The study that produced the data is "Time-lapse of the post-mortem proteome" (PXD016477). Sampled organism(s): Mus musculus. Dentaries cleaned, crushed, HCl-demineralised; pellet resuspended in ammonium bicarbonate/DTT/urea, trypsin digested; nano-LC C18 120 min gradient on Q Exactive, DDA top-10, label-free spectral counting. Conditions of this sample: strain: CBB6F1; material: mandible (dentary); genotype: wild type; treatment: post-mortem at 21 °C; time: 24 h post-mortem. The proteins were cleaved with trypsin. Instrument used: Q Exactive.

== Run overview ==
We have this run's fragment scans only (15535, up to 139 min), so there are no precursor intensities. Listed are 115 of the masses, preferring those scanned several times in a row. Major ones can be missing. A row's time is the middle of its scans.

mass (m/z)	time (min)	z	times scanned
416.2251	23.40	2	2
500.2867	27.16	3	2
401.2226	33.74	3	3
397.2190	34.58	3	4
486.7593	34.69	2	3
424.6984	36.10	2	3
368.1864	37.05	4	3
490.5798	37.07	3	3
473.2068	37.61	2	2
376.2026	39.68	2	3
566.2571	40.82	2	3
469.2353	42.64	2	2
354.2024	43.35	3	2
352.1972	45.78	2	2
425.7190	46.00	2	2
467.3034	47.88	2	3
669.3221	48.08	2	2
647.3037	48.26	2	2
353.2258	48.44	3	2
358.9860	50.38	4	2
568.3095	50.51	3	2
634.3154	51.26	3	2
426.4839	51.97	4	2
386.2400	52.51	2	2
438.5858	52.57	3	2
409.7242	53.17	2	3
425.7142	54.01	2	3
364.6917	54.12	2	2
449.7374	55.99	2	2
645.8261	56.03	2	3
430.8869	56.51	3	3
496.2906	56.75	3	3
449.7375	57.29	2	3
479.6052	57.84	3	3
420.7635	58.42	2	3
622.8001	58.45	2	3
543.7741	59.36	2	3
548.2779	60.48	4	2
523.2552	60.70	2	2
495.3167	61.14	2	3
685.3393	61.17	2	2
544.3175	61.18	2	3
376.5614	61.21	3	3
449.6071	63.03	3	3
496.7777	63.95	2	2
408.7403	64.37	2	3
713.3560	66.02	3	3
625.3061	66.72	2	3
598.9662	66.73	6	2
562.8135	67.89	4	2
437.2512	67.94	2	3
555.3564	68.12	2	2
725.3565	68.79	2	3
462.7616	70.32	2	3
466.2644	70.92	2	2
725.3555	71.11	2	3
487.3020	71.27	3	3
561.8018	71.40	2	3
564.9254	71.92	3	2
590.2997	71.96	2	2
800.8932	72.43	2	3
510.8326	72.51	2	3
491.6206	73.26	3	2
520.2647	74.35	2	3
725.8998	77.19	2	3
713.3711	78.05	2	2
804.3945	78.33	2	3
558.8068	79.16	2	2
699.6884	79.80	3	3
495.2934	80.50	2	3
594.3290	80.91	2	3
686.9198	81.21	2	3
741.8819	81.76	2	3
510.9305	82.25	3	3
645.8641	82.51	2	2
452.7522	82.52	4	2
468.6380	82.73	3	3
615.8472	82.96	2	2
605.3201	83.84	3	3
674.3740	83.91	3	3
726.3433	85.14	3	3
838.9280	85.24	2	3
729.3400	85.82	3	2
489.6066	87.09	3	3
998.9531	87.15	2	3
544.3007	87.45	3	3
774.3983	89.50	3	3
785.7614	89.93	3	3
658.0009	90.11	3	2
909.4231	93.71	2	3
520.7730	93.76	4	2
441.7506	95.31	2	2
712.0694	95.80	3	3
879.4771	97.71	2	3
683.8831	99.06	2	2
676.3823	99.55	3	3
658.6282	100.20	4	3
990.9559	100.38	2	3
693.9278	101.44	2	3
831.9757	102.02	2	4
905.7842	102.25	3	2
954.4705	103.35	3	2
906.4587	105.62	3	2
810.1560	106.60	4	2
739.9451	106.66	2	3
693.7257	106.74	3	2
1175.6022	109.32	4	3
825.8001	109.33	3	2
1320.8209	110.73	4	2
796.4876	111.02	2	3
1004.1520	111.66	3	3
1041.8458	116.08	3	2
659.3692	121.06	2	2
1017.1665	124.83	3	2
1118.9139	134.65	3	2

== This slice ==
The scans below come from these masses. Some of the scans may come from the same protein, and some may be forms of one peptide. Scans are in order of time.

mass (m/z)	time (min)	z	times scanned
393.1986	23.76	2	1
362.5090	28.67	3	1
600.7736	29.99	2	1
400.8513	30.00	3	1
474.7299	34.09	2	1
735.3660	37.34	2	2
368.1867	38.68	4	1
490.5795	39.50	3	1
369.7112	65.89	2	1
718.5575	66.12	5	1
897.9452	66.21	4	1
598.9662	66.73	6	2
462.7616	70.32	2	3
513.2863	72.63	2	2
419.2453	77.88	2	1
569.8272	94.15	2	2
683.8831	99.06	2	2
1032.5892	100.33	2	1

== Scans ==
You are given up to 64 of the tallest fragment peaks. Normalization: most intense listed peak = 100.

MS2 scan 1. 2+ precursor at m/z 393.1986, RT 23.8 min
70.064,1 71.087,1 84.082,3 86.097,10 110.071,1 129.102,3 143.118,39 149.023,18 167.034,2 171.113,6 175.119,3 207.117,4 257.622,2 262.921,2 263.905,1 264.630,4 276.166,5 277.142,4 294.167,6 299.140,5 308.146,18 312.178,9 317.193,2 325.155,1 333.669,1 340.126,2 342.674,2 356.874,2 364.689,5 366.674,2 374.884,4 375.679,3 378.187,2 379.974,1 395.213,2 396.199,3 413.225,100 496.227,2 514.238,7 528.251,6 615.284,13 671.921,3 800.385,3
Ion assignments: 276.166 (y2 +RT) | 413.225 (y3 +H) | 528.251 (y4 +D) | 264.630 (y4++) | 615.284 (y5 +S) | 308.146 (y5++) | 364.689 (y6++ +L) | 171.113 (b2 +GL) | 333.669 (b6++) | 395.213 (y3-H2O) | 396.199 (y3-NH3) | 299.140 (y5-H2O++) | 325.155 (b6-NH3++) | 143.118 (a2) | 294.167 (int. HR) | 340.126 (int. SDH) | 496.227 (int. SDHR) | 86.097 (imm. L/I) | 110.071 (imm. H)
Call: GLSDHRT
Estimated probability: 99%
Protein: Alpha-2-HS-glycoprotein (Ahsg, P29699)

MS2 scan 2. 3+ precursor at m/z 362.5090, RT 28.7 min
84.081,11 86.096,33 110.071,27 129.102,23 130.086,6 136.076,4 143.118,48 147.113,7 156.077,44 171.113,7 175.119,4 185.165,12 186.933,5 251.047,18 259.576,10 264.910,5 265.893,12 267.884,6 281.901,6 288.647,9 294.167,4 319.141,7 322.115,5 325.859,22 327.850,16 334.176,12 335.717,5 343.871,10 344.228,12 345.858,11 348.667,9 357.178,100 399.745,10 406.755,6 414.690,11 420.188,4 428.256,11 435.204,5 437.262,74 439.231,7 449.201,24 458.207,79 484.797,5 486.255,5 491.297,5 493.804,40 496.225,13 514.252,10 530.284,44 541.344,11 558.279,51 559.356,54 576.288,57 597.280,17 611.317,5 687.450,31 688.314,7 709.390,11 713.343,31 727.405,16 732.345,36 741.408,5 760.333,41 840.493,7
Against scan 1, this peptide measures about 300.12 Da heavier. Recurring here: scan 1's b2. Shifted by that mass, divided by the ion's charge: that scan's y2 to 576.288 (y4 here), y3 to 713.343 (y5 here), y4++ to 414.690 (y6++ here), y5++ to 458.207 (y7++ here).
Ion assignments: 156.077 (y1 +H) | 319.141 (y2 +Y) | 420.188 (y3 +T) | 576.288 (y4 +R) | 288.647 (y4++) | 713.343 (y5 +H) | 357.178 (y5++) | 414.690 (y6++ +D) | 458.207 (y7++ +S) | 171.113 (b2 +GL) | 558.279 (y4-H2O) | 348.667 (y5-NH3++) | 449.201 (y7-H2O++) | 143.118 (a2) | 294.167 (int. HR) | 496.225 (int. SDHR) | 86.096 (imm. L/I) | 110.071 (imm. H) | 136.076 (imm. Y)
Call: GLSDHRTYH
Estimated probability: 99%
Protein: Alpha-2-HS-glycoprotein (Ahsg, P29699)

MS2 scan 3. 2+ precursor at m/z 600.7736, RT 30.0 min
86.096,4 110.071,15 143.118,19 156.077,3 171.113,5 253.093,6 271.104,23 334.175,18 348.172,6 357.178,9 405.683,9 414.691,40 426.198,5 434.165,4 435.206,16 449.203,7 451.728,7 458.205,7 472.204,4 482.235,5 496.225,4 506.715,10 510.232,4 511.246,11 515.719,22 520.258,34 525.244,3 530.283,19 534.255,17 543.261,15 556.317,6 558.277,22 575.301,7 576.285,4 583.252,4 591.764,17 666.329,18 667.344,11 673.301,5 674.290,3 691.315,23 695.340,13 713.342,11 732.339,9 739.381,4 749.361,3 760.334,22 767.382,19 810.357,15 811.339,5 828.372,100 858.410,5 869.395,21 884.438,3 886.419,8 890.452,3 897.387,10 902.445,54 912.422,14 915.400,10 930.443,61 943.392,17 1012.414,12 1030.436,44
Against scan 2, this peptide measures about 115.03 Da heavier. Shared peaks include scan 2's b2. Shifted by that mass, divided by the ion's charge: that scan's y1 to 271.104 (y2 here), y2 to 434.165 (y3 here), y4 to 691.315 (y5 here), y5 to 828.372 (y6 here), y5++ to 414.691 (y6++ here).
Ion assignments: 271.104 (y2 +HD) | 434.165 (y3 +Y) | 691.315 (y5 +RT) | 828.372 (y6 +H) | 414.691 (y6++) | 943.392 (y7 +D) | 472.204 (y7++) | 1030.436 (y8 +S) | 515.719 (y8++) | 171.113 (b2 +GL) | 510.232 (b5 +SDH) | 666.329 (b6 +R) | 767.382 (b7 +T) | 930.443 (b8 +Y) | 534.255 (b9++ +H) | 253.093 (y2-H2O) | 673.301 (y5-H2O) | 674.290 (y5-NH3) | 810.357 (y6-H2O) | 811.339 (y6-NH3) | 405.683 (y6-H2O++) | 1012.414 (y8-H2O) | 506.715 (y8-H2O++) | 749.361 (b7-H2O) | 912.422 (b8-H2O) | 525.244 (b9-H2O++) | 143.118 (a2) | 482.235 (a5) | 739.381 (a7) | 902.445 (a8) | 591.764 (p-H2O++) | 496.225 (int. SDHR) | 558.277 (int. HRTY) | 86.096 (imm. L/I) | 110.071 (imm. H)
Call: GLSDHRTYHD
Estimated probability: 99%
Protein: Alpha-2-HS-glycoprotein (Ahsg, P29699)

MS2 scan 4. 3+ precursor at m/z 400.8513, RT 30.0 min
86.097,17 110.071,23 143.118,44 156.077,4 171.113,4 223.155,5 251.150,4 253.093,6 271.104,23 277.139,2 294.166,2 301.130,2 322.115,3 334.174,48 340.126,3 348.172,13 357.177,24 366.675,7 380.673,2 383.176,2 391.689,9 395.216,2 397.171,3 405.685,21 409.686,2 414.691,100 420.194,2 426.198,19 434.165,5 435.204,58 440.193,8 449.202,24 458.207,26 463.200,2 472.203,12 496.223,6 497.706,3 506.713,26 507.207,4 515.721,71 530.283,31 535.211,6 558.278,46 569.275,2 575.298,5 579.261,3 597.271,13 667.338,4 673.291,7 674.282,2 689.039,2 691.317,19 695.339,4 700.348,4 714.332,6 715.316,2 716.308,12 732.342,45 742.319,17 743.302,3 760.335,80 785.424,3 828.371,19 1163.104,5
Same neutral mass as scan 3, at another charge and at about the same time. Shared peaks include scan 3's b2, y2, y3, y5, y6, y6++, y7++ and y8++.
Ion assignments: 271.104 (y2 +HD) | 434.165 (y3 +Y) | 535.211 (y4 +T) | 691.317 (y5 +R) | 828.371 (y6 +H) | 414.691 (y6++) | 472.203 (y7++ +D) | 515.721 (y8++ +S) | 171.113 (b2 +GL) | 253.093 (y2-H2O) | 674.282 (y5-NH3) | 405.685 (y6-H2O++) | 463.200 (y7-H2O++) | 506.713 (y8-H2O++) | 507.207 (y8-NH3++) | 143.118 (a2) | 294.166 (int. HR) | 301.130 (int. YH) | 322.115 (int. SDH-H2O) | 340.126 (int. SDH) | 395.216 (int. HRT) | 496.223 (int. SDHR) | 558.278 (int. HRTY) | 86.097 (imm. L/I) | 110.071 (imm. H)
Call: GLSDHRTYHD
Estimated probability: 99%
Protein: Alpha-2-HS-glycoprotein (Ahsg, P29699)

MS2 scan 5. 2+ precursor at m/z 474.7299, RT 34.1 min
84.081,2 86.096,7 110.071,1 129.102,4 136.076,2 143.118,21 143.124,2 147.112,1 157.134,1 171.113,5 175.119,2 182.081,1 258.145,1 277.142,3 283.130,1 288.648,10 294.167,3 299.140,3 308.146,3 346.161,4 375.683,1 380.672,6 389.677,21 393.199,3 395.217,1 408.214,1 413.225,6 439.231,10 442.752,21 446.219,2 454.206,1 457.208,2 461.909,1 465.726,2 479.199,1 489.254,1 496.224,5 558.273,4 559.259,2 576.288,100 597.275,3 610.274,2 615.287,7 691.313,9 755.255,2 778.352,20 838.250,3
Against scan 2, this peptide measures about 137.06 Da lighter. Shared peaks include that scan's b2. Moved by the same mass, divided by the ion's charge: that scan's y2 to 182.081 (y1 here), y3 to 283.130 (y2 here), y4 to 439.231 (y3 here), y5 to 576.288 (y4 here), y5++ to 288.648 (y4++ here).
Ion assignments: 182.081 (y1 +Y) | 283.130 (y2 +T) | 439.231 (y3 +R) | 576.288 (y4 +H) | 288.648 (y4++) | 691.313 (y5 +D) | 346.161 (y5++) | 778.352 (y6 +S) | 389.677 (y6++) | 446.219 (y7++ +L) | 171.113 (b2 +GL) | 258.145 (b3 +S) | 558.273 (y4-H2O) | 559.259 (y4-NH3) | 380.672 (y6-H2O++) | 375.683 (b7-NH3++) | 143.118 (a2) | 465.726 (p-H2O++) | 294.167 (int. HR) | 395.217 (int. HRT) | 496.224 (int. SDHR) | 86.096 (imm. L/I) | 110.071 (imm. H) | 136.076 (imm. Y)
Call: GLSDHRTY
Estimated probability: 99%
Protein: Alpha-2-HS-glycoprotein (Ahsg, P29699)

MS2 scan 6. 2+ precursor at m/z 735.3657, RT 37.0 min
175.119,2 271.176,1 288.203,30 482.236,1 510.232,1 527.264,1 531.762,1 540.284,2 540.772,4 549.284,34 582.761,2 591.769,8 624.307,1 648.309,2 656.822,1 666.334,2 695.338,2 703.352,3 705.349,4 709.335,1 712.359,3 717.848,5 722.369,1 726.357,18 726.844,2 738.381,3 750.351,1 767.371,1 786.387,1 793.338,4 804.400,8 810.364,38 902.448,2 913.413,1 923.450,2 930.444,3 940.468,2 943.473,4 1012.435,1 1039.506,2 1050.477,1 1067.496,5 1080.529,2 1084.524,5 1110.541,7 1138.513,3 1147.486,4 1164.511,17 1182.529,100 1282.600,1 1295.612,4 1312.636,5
Relative to scan 3, the neutral mass is about 269.18 Da heavier. The peaks in common include that scan's b5, b6 and b8. Shifted by that mass, divided by the ion's charge: that scan's y2 to 540.284 (y4 here), y3 to 703.352 (y5 here), y6++ to 549.284 (y8++ here).
Ion assignments: 175.119 (y1 +R) | 288.203 (y2 +L) | 540.284 (y4 +HD) | 703.352 (y5 +Y) | 804.400 (y6 +T) | 549.284 (y8++ +HR) | 510.232 (b5) | 666.334 (b6 +R) | 930.444 (b8 +TY) | 1067.496 (b9 +H) | 1182.529 (b10 +D) | 591.769 (b10++) | 1295.612 (b11 +L) | 648.309 (b11++) | 271.176 (y2-NH3) | 786.387 (y6-H2O) | 943.473 (y7-NH3) | 1080.529 (y8-NH3) | 540.772 (y8-NH3++) | 1282.600 (y10-NH3) | 750.351 (b7-NH3) | 913.413 (b8-NH3) | 1050.477 (b9-NH3) | 1164.511 (b10-H2O) | 582.761 (b10-H2O++) | 482.236 (a5) | 902.448 (a8) | 1039.506 (a9) | 726.357 (p-H2O++)
Call: GLSDHRTYHDLR
Estimated probability: 99%
Protein: Alpha-2-HS-glycoprotein (Ahsg, P29699)

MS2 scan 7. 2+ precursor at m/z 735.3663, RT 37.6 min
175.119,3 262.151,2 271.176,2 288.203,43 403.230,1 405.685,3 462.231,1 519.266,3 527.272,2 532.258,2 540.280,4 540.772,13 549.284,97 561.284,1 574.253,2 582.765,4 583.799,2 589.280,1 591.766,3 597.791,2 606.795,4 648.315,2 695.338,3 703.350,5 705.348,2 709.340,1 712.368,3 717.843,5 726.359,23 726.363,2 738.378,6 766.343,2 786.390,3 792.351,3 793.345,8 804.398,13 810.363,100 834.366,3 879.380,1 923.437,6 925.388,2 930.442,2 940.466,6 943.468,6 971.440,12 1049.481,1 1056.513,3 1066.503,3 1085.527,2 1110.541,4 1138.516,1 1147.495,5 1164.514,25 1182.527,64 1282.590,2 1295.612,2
The same precursor as scan 6. Recurring here: that scan's b10++, b11, b11++, y1, y2, y5, y6 and y8++.
Ion assignments: 175.119 (y1 +R) | 288.203 (y2 +L) | 403.230 (y3 +D) | 703.350 (y5 +YH) | 804.398 (y6 +T) | 549.284 (y8++ +HR) | 606.795 (y9++ +D) | 930.442 (b8) | 1182.527 (b10 +HD) | 591.766 (b10++) | 1295.612 (b11 +L) | 648.315 (b11++) | 271.176 (y2-NH3) | 786.390 (y6-H2O) | 943.468 (y7-NH3) | 540.772 (y8-NH3++) | 597.791 (y9-H2O++) | 1282.590 (y10-NH3) | 1049.481 (b9-H2O) | 1164.514 (b10-H2O) | 582.765 (b10-H2O++) | 726.359 (p-H2O++)
Call: GLSDHRTYHDLR
Estimated probability: 99%
Protein: Alpha-2-HS-glycoprotein (Ahsg, P29699)

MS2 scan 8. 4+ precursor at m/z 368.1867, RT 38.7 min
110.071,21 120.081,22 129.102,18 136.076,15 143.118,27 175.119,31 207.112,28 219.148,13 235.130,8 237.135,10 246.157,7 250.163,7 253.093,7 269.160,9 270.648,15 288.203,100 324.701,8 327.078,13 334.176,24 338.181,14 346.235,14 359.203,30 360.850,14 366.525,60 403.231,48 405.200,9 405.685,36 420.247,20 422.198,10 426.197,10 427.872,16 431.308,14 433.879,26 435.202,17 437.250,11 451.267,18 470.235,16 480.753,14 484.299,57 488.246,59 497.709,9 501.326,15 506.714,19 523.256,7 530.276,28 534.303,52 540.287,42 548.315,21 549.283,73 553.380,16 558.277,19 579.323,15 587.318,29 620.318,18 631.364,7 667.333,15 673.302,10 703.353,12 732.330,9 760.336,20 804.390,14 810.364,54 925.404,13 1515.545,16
The same neutral mass as scan 7, in a different charge state. Shared peaks include scan 7's y1, y2, y3, y5, y6 and y8++.
Ion assignments: 175.119 (y1 +R) | 288.203 (y2 +L) | 403.231 (y3 +D) | 540.287 (y4 +H) | 270.648 (y4++) | 703.353 (y5 +Y) | 804.390 (y6 +T) | 480.753 (y7++ +R) | 549.283 (y8++ +H) | 366.525 (y8+++) | 433.879 (y10+++ +SD) | 523.256 (y4-NH3) | 143.118 (a2) | 558.277 (int. HRTY) | 110.071 (imm. H) | 136.076 (imm. Y)
Call: GLSDHRTYHDLR
Estimated probability: 99%
Protein: Alpha-2-HS-glycoprotein (Ahsg, P29699)

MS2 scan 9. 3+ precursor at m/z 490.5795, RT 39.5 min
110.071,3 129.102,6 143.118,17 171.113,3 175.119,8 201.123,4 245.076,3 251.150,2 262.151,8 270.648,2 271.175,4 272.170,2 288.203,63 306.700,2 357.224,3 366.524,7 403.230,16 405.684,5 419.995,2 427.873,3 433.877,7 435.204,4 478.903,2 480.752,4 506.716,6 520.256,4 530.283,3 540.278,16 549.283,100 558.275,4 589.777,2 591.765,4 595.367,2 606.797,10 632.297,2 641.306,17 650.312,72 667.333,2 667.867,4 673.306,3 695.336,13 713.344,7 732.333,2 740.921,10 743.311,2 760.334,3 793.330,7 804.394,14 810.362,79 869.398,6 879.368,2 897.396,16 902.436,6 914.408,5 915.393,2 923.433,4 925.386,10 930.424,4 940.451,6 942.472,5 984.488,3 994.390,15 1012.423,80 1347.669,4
Same neutral mass as scan 6, in a different charge state, but 2 min later. Shared peaks include that scan's b10++, y1, y2, y6 and y8++.
Ion assignments: 175.119 (y1 +R) | 288.203 (y2 +L) | 403.230 (y3 +D) | 270.648 (y4++ +H) | 804.394 (y6 +TY) | 480.752 (y7++ +R) | 549.283 (y8++ +H) | 606.797 (y9++ +D) | 650.312 (y10++ +S) | 433.877 (y10+++) | 171.113 (b2 +GL) | 591.765 (b10++) | 271.175 (y2-NH3) | 540.278 (y8-H2O++) | 641.306 (y10-H2O++) | 143.118 (a2) | 201.123 (int. LS) | 558.275 (int. HRTY) | 110.071 (imm. H)
Call: GLSDHRTYHDLR
Estimated probability: 99%
Protein: Alpha-2-HS-glycoprotein (Ahsg, P29699)

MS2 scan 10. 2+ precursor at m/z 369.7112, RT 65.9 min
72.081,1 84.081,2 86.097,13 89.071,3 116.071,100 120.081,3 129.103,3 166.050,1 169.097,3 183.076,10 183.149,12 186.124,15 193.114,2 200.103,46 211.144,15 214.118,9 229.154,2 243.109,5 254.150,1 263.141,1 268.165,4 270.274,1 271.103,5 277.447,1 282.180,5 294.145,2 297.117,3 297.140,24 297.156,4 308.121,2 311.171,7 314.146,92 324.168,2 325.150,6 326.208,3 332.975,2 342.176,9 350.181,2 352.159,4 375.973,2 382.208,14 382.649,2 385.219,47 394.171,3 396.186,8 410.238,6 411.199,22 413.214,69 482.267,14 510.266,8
Ion assignments: 116.071 (y1 +P) | 229.154 (y2 +L) | 326.208 (y3 +P) | 200.103 (b2 +AQ) | 314.146 (b3 +N) | 413.214 (b4 +V) | 510.266 (b5 +P) | 211.144 (y2-H2O) | 183.076 (b2-NH3) | 297.117 (b3-NH3) | 396.186 (b4-NH3) | 385.219 (a4) | 186.124 (int. NV-CO) | 214.118 (int. NV) | 243.109 (int. QN) | 311.171 (int. NVP) | 342.176 (int. QNV) | 72.081 (imm. V) | 86.097 (imm. L/I)
Call: AQNVPLP
Estimated probability: 95%
Protein: Alpha-2-HS-glycoprotein (Ahsg, P29699)

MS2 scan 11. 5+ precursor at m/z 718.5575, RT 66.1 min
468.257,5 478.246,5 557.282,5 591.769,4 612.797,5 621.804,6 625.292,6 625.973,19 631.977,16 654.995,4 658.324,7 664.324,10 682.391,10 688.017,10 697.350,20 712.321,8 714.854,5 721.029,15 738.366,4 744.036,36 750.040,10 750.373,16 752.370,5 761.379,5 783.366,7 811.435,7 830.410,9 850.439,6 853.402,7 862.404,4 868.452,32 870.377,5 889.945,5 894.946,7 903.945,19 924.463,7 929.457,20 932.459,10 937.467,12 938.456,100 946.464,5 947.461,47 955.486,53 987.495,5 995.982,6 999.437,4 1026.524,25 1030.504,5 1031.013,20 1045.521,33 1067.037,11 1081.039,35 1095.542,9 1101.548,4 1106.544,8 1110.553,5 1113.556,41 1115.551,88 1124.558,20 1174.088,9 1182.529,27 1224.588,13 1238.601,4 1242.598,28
Ion assignments: 468.257 (y4) | 682.391 (y6 +TL) | 811.435 (y7 +E) | 868.452 (y8 +G) | 955.486 (y9 +S) | 478.246 (y9++) | 1026.524 (y10 +A) | 1113.556 (y11 +S) | 557.282 (y11++) | 1242.598 (y12 +E) | 621.804 (y12++) | 714.854 (y14++ +SV) | 750.373 (y15++ +A) | 1182.529 (b10) | 591.769 (b10++) | 830.410 (b14++) | 903.945 (b15++ +F) | 947.461 (b16++ +S) | 631.977 (b16+++) | 995.982 (b17++ +P) | 664.324 (b17+++) | 1045.521 (b18++ +V) | 697.350 (b18+++) | 1081.039 (b19++ +A) | 721.029 (b19+++) | 1124.558 (b20++ +S) | 750.040 (b20+++) | 1174.088 (b21++ +V) | 1238.601 (b22++ +E) | 850.439 (y8-H2O) | 937.467 (y9-H2O) | 938.456 (y9-NH3) | 1095.542 (y11-H2O) | 1224.588 (y12-H2O) | 612.797 (y12-H2O++) | 894.946 (b15-H2O++) | 1115.551 (b20-H2O++)
Call: GLSDHRTYHDLRHAFSPVASVESASGETLHSPK
Estimated probability: 99%
Protein: Alpha-2-HS-glycoprotein (Ahsg, P29699)

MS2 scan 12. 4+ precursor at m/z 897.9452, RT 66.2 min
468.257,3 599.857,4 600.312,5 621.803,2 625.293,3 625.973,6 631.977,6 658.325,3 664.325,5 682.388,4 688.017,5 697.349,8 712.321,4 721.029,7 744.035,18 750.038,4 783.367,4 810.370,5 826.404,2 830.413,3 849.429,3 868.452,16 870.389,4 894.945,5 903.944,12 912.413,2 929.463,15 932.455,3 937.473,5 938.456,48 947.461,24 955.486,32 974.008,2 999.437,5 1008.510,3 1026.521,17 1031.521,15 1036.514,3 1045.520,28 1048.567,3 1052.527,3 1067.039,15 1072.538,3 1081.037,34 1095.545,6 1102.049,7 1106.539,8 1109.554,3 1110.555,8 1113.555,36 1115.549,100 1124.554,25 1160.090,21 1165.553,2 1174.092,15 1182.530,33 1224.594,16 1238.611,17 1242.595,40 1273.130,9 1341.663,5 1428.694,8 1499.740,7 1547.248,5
Same neutral mass as scan 11, at another charge and at about the same time. Recurring here: scan 11's y4, y6, y8, y9, y10, y11, y12 and y12++.
Ion assignments: 468.257 (y4) | 682.388 (y6 +TL) | 868.452 (y8 +GE) | 955.486 (y9 +S) | 1026.521 (y10 +A) | 1113.555 (y11 +S) | 1242.595 (y12 +E) | 621.803 (y12++) | 1341.663 (y13 +V) | 1428.694 (y14 +S) | 1499.740 (y15 +A) | 1182.530 (b10) | 830.413 (b14++) | 903.944 (b15++ +F) | 947.461 (b16++ +S) | 631.977 (b16+++) | 664.325 (b17+++ +P) | 1045.520 (b18++ +V) | 697.349 (b18+++) | 1081.037 (b19++ +A) | 721.029 (b19+++) | 1124.554 (b20++ +S) | 750.038 (b20+++) | 1174.092 (b21++ +V) | 1238.611 (b22++ +E) | 937.473 (y9-H2O) | 938.456 (y9-NH3) | 1008.510 (y10-H2O) | 1095.545 (y11-H2O) | 1224.594 (y12-H2O) | 894.945 (b15-H2O++) | 1036.514 (b18-H2O++) | 1115.549 (b20-H2O++) | 1273.130 (b23-H2O++)
Call: GLSDHRTYHDLRHAFSPVASVESASGETLHSPK
Estimated probability: 90%
Protein: Alpha-2-HS-glycoprotein (Ahsg, P29699)

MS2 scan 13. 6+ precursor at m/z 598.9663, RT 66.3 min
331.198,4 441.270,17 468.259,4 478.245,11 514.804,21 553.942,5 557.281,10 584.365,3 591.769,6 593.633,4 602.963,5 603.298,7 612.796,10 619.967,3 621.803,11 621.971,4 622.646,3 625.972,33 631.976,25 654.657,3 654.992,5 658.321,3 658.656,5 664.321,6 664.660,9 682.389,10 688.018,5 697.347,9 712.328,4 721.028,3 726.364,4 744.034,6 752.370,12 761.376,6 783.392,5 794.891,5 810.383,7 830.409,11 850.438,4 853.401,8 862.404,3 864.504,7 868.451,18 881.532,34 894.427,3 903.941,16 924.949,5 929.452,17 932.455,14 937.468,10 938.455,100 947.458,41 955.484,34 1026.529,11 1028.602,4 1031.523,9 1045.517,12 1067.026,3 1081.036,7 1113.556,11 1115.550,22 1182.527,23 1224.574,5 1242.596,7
Same neutral mass as scan 12, at another charge and at about the same time. The peaks in common include scan 12's y4, y6, y8, y9, y10, y11, y12 and y12++.
Ion assignments: 331.198 (y3 +SPK) | 468.259 (y4 +H) | 682.389 (y6 +TL) | 868.451 (y8 +GE) | 955.484 (y9 +S) | 478.245 (y9++) | 1026.529 (y10 +A) | 1113.556 (y11 +S) | 557.281 (y11++) | 1242.596 (y12 +E) | 621.803 (y12++) | 1182.527 (b10) | 591.769 (b10++) | 726.364 (b12++ +LR) | 794.891 (b13++ +H) | 830.409 (b14++ +A) | 553.942 (b14+++) | 903.941 (b15++ +F) | 602.963 (b15+++) | 947.458 (b16++ +S) | 631.976 (b16+++) | 664.321 (b17+++ +P) | 1045.517 (b18++ +V) | 697.347 (b18+++) | 1081.036 (b19++ +A) | 721.028 (b19+++) | 850.438 (y8-H2O) | 937.468 (y9-H2O) | 938.455 (y9-NH3) | 1224.574 (y12-H2O) | 612.796 (y12-H2O++) | 1115.550 (b20-H2O++) | 603.298 (b15+++ 13C) | 664.660 (b17+++ 13C)
Call: GLSDHRTYHDLRHAFSPVASVESASGETLHSPK
Estimated probability: 99%
Protein: Alpha-2-HS-glycoprotein (Ahsg, P29699)

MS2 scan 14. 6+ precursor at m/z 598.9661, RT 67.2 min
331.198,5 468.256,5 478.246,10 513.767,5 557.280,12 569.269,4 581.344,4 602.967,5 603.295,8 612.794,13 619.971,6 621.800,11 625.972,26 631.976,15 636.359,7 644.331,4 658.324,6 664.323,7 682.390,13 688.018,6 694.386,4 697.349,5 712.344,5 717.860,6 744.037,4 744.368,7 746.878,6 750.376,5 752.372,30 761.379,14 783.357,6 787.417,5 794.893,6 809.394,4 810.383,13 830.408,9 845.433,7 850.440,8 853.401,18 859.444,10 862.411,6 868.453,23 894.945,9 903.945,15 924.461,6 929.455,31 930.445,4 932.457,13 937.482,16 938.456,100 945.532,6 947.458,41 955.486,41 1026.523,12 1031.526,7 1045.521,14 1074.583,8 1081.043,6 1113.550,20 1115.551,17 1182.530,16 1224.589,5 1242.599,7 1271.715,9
Same precursor as scan 13. Recurring here: that scan's y8, y9, y9++, y10, y11, y11++, y12 and y12++.
Ion assignments: 331.198 (y3 +SPK) | 468.256 (y4 +H) | 581.344 (y5 +L) | 682.390 (y6 +T) | 868.453 (y8 +GE) | 955.486 (y9 +S) | 478.246 (y9++) | 1026.523 (y10 +A) | 513.767 (y10++) | 1113.550 (y11 +S) | 557.280 (y11++) | 1242.599 (y12 +E) | 621.800 (y12++) | 750.376 (y15++ +ASV) | 930.445 (b8) | 1182.530 (b10 +HD) | 794.893 (b13++ +LRH) | 830.408 (b14++ +A) | 903.945 (b15++ +F) | 602.967 (b15+++) | 947.458 (b16++ +S) | 631.976 (b16+++) | 664.323 (b17+++ +P) | 1045.521 (b18++ +V) | 697.349 (b18+++) | 1081.043 (b19++ +A) | 850.440 (y8-H2O) | 937.482 (y9-H2O) | 938.456 (y9-NH3) | 1224.589 (y12-H2O) | 612.794 (y12-H2O++) | 894.945 (b15-H2O++) | 1115.551 (b20-H2O++)
Call: GLSDHRTYHDLRHAFSPVASVESASGETLHSPK
Estimated probability: 99%
Protein: Alpha-2-HS-glycoprotein (Ahsg, P29699)

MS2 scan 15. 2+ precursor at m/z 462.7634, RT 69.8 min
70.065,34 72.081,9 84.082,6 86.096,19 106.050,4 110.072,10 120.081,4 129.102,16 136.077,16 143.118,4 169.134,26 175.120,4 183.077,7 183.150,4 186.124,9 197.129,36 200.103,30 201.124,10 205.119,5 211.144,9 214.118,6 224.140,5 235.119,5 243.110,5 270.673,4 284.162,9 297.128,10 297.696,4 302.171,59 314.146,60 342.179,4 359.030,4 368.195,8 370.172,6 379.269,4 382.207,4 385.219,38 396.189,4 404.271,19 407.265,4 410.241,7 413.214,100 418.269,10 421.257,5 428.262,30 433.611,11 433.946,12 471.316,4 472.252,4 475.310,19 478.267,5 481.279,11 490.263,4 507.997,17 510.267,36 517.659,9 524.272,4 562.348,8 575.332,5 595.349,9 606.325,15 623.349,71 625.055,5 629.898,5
Against scan 10, this peptide measures about 186.10 Da heavier. The peaks in common include that scan's b2, b3, b4 and b5. Shifted by that mass: that scan's y1 to 302.171 (y3 here).
Ion assignments: 106.050 (y1 +S) | 205.119 (y2 +V) | 302.171 (y3 +P) | 200.103 (b2 +AQ) | 314.146 (b3 +N) | 413.214 (b4 +V) | 510.267 (b5 +P) | 623.349 (b6 +L) | 284.162 (y3-H2O) | 183.077 (b2-NH3) | 396.189 (b4-NH3) | 606.325 (b6-NH3) | 385.219 (a4) | 169.134 (int. VP-CO) | 183.150 (int. PL-CO) | 186.124 (int. NV-CO) | 197.129 (int. VP) | 211.144 (int. PL) | 214.118 (int. NV) | 243.110 (int. QN) | 342.179 (int. QNV) | 407.265 (int. VPLP) | 70.065 (imm. P) | 72.081 (imm. V) | 86.096 (imm. L/I)
Call: AQNVPLPVS
Estimated probability: 99%
Protein: Alpha-2-HS-glycoprotein (Ahsg, P29699)

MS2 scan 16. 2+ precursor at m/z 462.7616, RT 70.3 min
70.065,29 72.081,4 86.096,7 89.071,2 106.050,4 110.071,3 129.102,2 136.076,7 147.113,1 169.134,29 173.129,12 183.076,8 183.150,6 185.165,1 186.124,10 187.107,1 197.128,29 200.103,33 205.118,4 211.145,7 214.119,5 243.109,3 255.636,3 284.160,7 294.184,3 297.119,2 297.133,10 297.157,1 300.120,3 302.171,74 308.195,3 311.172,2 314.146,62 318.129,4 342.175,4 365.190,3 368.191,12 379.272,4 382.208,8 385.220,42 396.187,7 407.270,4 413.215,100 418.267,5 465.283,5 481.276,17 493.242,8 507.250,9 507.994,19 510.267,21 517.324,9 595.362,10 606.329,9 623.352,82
Same precursor as scan 15. The peaks in common include that scan's b2, b3, b4, b5, b6, y1, y2 and y3.
Ion assignments: 106.050 (y1 +S) | 205.118 (y2 +V) | 302.171 (y3 +P) | 200.103 (b2 +AQ) | 314.146 (b3 +N) | 413.215 (b4 +V) | 510.267 (b5 +P) | 623.352 (b6 +L) | 187.107 (y2-H2O) | 284.160 (y3-H2O) | 183.076 (b2-NH3) | 297.119 (b3-NH3) | 396.187 (b4-NH3) | 493.242 (b5-NH3) | 606.329 (b6-NH3) | 385.220 (a4) | 169.134 (int. VP-CO) | 183.150 (int. PL-CO) | 186.124 (int. NV-CO) | 197.128 (int. VP) | 211.145 (int. PL) | 214.119 (int. NV) | 243.109 (int. QN) | 308.195 (int. PLP) | 311.172 (int. NVP) | 342.175 (int. QNV) | 70.065 (imm. P) | 72.081 (imm. V) | 86.096 (imm. L/I)
Call: AQNVPLPVS
Estimated probability: 99%
Protein: Alpha-2-HS-glycoprotein (Ahsg, P29699)

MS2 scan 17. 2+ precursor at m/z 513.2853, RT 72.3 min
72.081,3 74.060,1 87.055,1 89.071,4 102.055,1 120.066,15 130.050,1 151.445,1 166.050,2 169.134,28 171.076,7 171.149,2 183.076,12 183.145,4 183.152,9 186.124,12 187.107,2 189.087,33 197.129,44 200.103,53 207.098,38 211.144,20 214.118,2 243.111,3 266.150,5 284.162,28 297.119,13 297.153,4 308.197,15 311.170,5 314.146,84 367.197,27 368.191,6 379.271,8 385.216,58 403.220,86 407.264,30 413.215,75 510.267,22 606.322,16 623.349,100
Against scan 15, the neutral mass is about 101.04 Da heavier. The peaks in common include that scan's b2, b3, b4, b5 and b6. Moved by the same mass: that scan's y1 to 207.098 (y2 here), y3 to 403.220 (y4 here).
Ion assignments: 120.066 (y1 +T) | 207.098 (y2 +S) | 403.220 (y4 +PV) | 200.103 (b2 +AQ) | 314.146 (b3 +N) | 413.215 (b4 +V) | 510.267 (b5 +P) | 623.349 (b6 +L) | 102.055 (y1-H2O) | 189.087 (y2-H2O) | 183.076 (b2-NH3) | 297.119 (b3-NH3) | 606.322 (b6-NH3) | 169.134 (int. VP-CO) | 186.124 (int. NV-CO) | 187.107 (int. VS) | 197.129 (int. VP) | 211.144 (int. PL) | 214.118 (int. NV) | 243.111 (int. QN) | 266.150 (int. PVS-H2O) | 284.162 (int. PVS) | 308.197 (int. PLP) | 311.170 (int. NVP) | 407.264 (int. VPLP) | 72.081 (imm. V) | 74.060 (imm. T) | 87.055 (imm. N)
Call: AQNVPLPVST
Estimated probability: 99%
Protein: Alpha-2-HS-glycoprotein (Ahsg, P29699)

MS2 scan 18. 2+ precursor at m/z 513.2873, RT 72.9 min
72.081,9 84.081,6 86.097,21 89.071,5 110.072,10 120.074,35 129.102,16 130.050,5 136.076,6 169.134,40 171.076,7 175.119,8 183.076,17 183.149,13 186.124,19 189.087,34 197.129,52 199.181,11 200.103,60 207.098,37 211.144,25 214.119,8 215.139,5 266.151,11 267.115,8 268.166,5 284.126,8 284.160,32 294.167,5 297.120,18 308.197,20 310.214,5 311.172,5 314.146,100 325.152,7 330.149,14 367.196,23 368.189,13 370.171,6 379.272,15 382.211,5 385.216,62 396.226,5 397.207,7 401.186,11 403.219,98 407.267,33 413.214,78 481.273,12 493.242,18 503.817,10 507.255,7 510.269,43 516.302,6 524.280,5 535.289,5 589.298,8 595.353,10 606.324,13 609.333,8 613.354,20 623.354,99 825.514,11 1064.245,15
The same precursor as scan 17. Shared peaks include that scan's b2, b3, b4, b5, b6, y2 and y4.
Ion assignments: 207.098 (y2 +ST) | 403.219 (y4 +PV) | 516.302 (y5 +L) | 613.354 (y6 +P) | 200.103 (b2 +AQ) | 314.146 (b3 +N) | 413.214 (b4 +V) | 510.269 (b5 +P) | 623.354 (b6 +L) | 189.087 (y2-H2O) | 183.076 (b2-NH3) | 297.120 (b3-NH3) | 493.242 (b5-NH3) | 606.324 (b6-NH3) | 595.353 (a6) | 169.134 (int. VP-CO) | 183.149 (int. PL-CO) | 186.124 (int. NV-CO) | 197.129 (int. VP) | 211.144 (int. PL) | 214.119 (int. NV) | 266.151 (int. PVS-H2O) | 284.160 (int. PVS) | 308.197 (int. PLP) | 310.214 (int. VPL) | 311.172 (int. NVP) | 407.267 (int. VPLP) | 72.081 (imm. V) | 86.097 (imm. L/I)
Call: AQNVPLPVST
Estimated probability: 99%
Protein: Alpha-2-HS-glycoprotein (Ahsg, P29699)

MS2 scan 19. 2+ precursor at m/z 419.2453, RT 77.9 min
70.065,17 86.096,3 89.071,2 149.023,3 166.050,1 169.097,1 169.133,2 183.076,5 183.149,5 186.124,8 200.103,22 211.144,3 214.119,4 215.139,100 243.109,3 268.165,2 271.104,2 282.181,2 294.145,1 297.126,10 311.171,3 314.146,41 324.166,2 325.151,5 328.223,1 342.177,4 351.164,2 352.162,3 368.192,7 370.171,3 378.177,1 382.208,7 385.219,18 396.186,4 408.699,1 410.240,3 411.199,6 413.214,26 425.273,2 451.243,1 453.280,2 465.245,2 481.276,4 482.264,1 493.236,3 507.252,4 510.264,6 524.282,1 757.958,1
Compared with scan 16, the neutral mass is about 87.03 Da lighter. Shared peaks include that scan's b2, b3, b4 and b5. Shifted by that mass: scan 16's y3 to 215.139 (y2 here).
Ion assignments: 215.139 (y2 +PV) | 328.223 (y3 +L) | 425.273 (y4 +P) | 200.103 (b2 +AQ) | 314.146 (b3 +N) | 413.214 (b4 +V) | 510.264 (b5 +P) | 183.076 (b2-NH3) | 396.186 (b4-NH3) | 493.236 (b5-NH3) | 385.219 (a4) | 410.240 (p-H2O++) | 183.149 (int. PL-CO) | 186.124 (int. NV-CO) | 211.144 (int. PL) | 214.119 (int. NV) | 243.109 (int. QN) | 311.171 (int. NVP) | 342.177 (int. QNV) | 70.065 (imm. P) | 86.096 (imm. L/I)
Call: AQNVPLPV
Estimated probability: 98%
Protein: Alpha-2-HS-glycoprotein (Ahsg, P29699)

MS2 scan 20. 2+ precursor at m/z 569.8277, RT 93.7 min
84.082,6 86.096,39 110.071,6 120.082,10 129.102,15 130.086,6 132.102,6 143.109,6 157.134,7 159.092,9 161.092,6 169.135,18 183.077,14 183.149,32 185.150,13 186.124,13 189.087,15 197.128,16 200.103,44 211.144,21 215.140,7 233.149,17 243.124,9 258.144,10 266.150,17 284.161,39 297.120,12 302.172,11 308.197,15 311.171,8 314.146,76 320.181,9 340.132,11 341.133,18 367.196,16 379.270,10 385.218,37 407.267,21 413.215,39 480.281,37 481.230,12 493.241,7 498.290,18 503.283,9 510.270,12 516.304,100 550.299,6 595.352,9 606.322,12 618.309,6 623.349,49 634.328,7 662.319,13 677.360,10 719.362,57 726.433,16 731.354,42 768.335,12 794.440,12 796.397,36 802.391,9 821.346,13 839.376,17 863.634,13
Compared with scan 18, this peptide measures about 113.08 Da heavier. Shared peaks include scan 18's b2, b3, b4, b5 and b6. Moved by the same mass: that scan's y2 to 320.181 (y3 here), y4 to 516.304 (y5 here), y6 to 726.433 (y7 here).
Ion assignments: 132.102 (y1 +L) | 233.149 (y2 +T) | 320.181 (y3 +S) | 516.304 (y5 +PV) | 726.433 (y7 +PL) | 200.103 (b2 +AQ) | 314.146 (b3 +N) | 413.215 (b4 +V) | 510.270 (b5 +P) | 623.349 (b6 +L) | 215.140 (y2-H2O) | 302.172 (y3-H2O) | 498.290 (y5-H2O) | 183.077 (b2-NH3) | 297.120 (b3-NH3) | 493.241 (b5-NH3) | 606.322 (b6-NH3) | 385.218 (a4) | 595.352 (a6) | 266.150 (int. PVS-H2O) | 284.161 (int. PVS) | 308.197 (int. PLP) | 311.171 (int. NVP) | 407.267 (int. VPLP) | 86.096 (imm. L/I)
Call: AQNVPLPVSTL
Estimated probability: 99%
Protein: Alpha-2-HS-glycoprotein (Ahsg, P29699)

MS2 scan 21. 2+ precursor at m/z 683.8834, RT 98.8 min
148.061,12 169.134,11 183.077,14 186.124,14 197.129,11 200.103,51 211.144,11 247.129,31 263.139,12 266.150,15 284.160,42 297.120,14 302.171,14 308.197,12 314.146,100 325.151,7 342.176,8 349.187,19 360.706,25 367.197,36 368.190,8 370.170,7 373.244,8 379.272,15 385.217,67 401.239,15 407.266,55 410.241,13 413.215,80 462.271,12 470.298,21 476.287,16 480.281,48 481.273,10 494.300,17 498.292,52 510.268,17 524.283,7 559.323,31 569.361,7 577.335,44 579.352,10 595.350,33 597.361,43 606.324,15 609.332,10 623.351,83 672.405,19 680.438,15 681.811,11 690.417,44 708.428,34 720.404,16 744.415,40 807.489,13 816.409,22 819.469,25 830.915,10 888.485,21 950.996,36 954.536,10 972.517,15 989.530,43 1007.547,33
Compared with scan 20, this peptide measures about 228.11 Da heavier. The peaks in common include scan 20's b2, b3, b4, b5 and b6. Moved by the same mass: that scan's y5 to 744.415 (y7 here).
Ion assignments: 148.061 (y1 +E) | 247.129 (y2 +V) | 744.415 (y7) | 200.103 (b2 +AQ) | 314.146 (b3 +N) | 413.215 (b4 +V) | 510.268 (b5 +P) | 623.351 (b6 +L) | 720.404 (b7 +P) | 819.469 (b8 +V) | 1007.547 (b10 +ST) | 183.077 (b2-NH3) | 297.120 (b3-NH3) | 606.324 (b6-NH3) | 385.217 (a4) | 266.150 (int. PVS-H2O) | 284.160 (int. PVS) | 302.171 (int. STL) | 308.197 (int. PLP) | 342.176 (int. QNV) | 401.239 (int. VSTL) | 407.266 (int. VPLP) | 494.300 (int. PLPVS) | 498.292 (int. PVSTL) | 595.350 (int. PLPVST) | 597.361 (int. PVSTLV)
Call: AQNVPLPVSTLVE
Estimated probability: 99%
Protein: Alpha-2-HS-glycoprotein (Ahsg, P29699)

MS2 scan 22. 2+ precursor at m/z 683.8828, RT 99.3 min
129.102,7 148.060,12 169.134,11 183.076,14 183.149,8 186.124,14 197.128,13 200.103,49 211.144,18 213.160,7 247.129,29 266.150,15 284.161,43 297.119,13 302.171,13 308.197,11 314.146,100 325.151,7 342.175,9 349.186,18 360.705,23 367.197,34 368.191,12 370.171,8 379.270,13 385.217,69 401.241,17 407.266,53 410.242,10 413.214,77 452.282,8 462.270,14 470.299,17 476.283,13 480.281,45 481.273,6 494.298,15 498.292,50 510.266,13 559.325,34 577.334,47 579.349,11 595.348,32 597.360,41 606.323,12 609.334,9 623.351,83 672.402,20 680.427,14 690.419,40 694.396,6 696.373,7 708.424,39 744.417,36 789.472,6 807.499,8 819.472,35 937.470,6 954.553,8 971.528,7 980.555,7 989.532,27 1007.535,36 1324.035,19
The same precursor as scan 21. The peaks in common include scan 21's b3, b4, b5, b6, b8, y1, y2 and y7.
Ion assignments: 148.060 (y1 +E) | 247.129 (y2 +V) | 744.417 (y7) | 954.553 (y9 +PL) | 200.103 (b2 +AQ) | 314.146 (b3 +N) | 413.214 (b4 +V) | 510.266 (b5 +P) | 623.351 (b6 +L) | 819.472 (b8 +PV) | 183.076 (b2-NH3) | 297.119 (b3-NH3) | 606.323 (b6-NH3) | 385.217 (a4) | 266.150 (int. PVS-H2O) | 284.161 (int. PVS) | 302.171 (int. STL) | 308.197 (int. PLP) | 342.175 (int. QNV) | 401.241 (int. VSTL) | 407.266 (int. VPLP) | 494.298 (int. PLPVS) | 498.292 (int. PVSTL) | 595.348 (int. PLPVST) | 597.360 (int. PVSTLV)
Call: AQNVPLPVSTLVE
Estimated probability: 99%
Protein: Alpha-2-HS-glycoprotein (Ahsg, P29699)

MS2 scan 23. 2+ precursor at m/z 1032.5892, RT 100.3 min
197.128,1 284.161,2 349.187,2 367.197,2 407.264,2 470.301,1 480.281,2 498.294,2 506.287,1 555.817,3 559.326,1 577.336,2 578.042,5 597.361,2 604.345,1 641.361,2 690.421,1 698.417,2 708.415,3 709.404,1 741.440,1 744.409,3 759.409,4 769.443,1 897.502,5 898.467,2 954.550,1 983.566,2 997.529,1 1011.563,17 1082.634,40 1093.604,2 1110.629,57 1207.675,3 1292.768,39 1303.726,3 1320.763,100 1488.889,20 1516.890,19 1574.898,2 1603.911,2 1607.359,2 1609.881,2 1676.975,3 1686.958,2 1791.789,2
Relative to scan 21, this peptide measures about 697.41 Da heavier. Shared peaks include that scan's y7. Moved by the same mass: scan 21's b2 to 897.502 (b8 here), b3 to 1011.563 (b9 here), b4 to 1110.629 (b10 here), b5 to 1207.675 (b11 here), b6 to 1320.763 (b12 here).
Ion assignments: 744.409 (y7) | 954.550 (y9 +PL) | 1609.881 (y15) | 698.417 (b6) | 769.443 (b7 +A) | 897.502 (b8 +Q) | 1011.563 (b9 +N) | 506.287 (b9++) | 1110.629 (b10 +V) | 555.817 (b10++) | 1207.675 (b11 +P) | 604.345 (b11++) | 1320.763 (b12 +L) | 709.404 (b13++ +P) | 1516.890 (b14 +V) | 1603.911 (b15 +S) | 1093.604 (b10-NH3) | 1303.726 (b12-NH3) | 1686.958 (b16-H2O) | 983.566 (a9) | 1082.634 (a10) | 1292.768 (a12) | 1488.889 (a14) | 197.128 (int. VP) | 284.161 (int. PVS) | 407.264 (int. VPLP) | 498.294 (int. PVSTL) | 597.361 (int. PVSTLV)
Call: LVEISRAQNVPLPVSTLVE
Estimated probability: 99%
Protein: Alpha-2-HS-glycoprotein (Ahsg, P29699)

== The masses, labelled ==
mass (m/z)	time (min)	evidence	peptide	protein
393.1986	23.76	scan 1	GLSDHRT	Ahsg
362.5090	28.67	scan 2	GLSDHRTYH	Ahsg
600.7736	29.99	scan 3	GLSDHRTYHD	Ahsg
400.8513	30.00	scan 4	GLSDHRTYHD	Ahsg
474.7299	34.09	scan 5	GLSDHRTY	Ahsg
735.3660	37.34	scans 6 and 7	GLSDHRTYHDLR	Ahsg
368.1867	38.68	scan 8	GLSDHRTYHDLR	Ahsg
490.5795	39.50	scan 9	GLSDHRTYHDLR	Ahsg
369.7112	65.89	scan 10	AQNVPLP	Ahsg
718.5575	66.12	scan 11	GLSDHRTYHDLRHAFSPVASVESASGETLHSPK	Ahsg
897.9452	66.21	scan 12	GLSDHRTYHDLRHAFSPVASVESASGETLHSPK	Ahsg
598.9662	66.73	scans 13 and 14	GLSDHRTYHDLRHAFSPVASVESASGETLHSPK	Ahsg
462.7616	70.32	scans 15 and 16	AQNVPLPVS	Ahsg
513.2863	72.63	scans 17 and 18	AQNVPLPVST	Ahsg
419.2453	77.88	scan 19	AQNVPLPV	Ahsg
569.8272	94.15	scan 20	AQNVPLPVSTL	Ahsg
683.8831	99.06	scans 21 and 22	AQNVPLPVSTLVE	Ahsg
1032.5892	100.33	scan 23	LVEISRAQNVPLPVSTLVE	Ahsg

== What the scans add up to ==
- Scans 1, 2, 3, 4, 5, 6, 7, 8, 9, 10, 11, 12, 13, 14, 15, 16, 17, 18, 19, 20, 21, 22 and 23: 13 peptides of Alpha-2-HS-glycoprotein (Ahsg, P29699). These scans cover residues 182-200 and 290-322 of its 345 residues.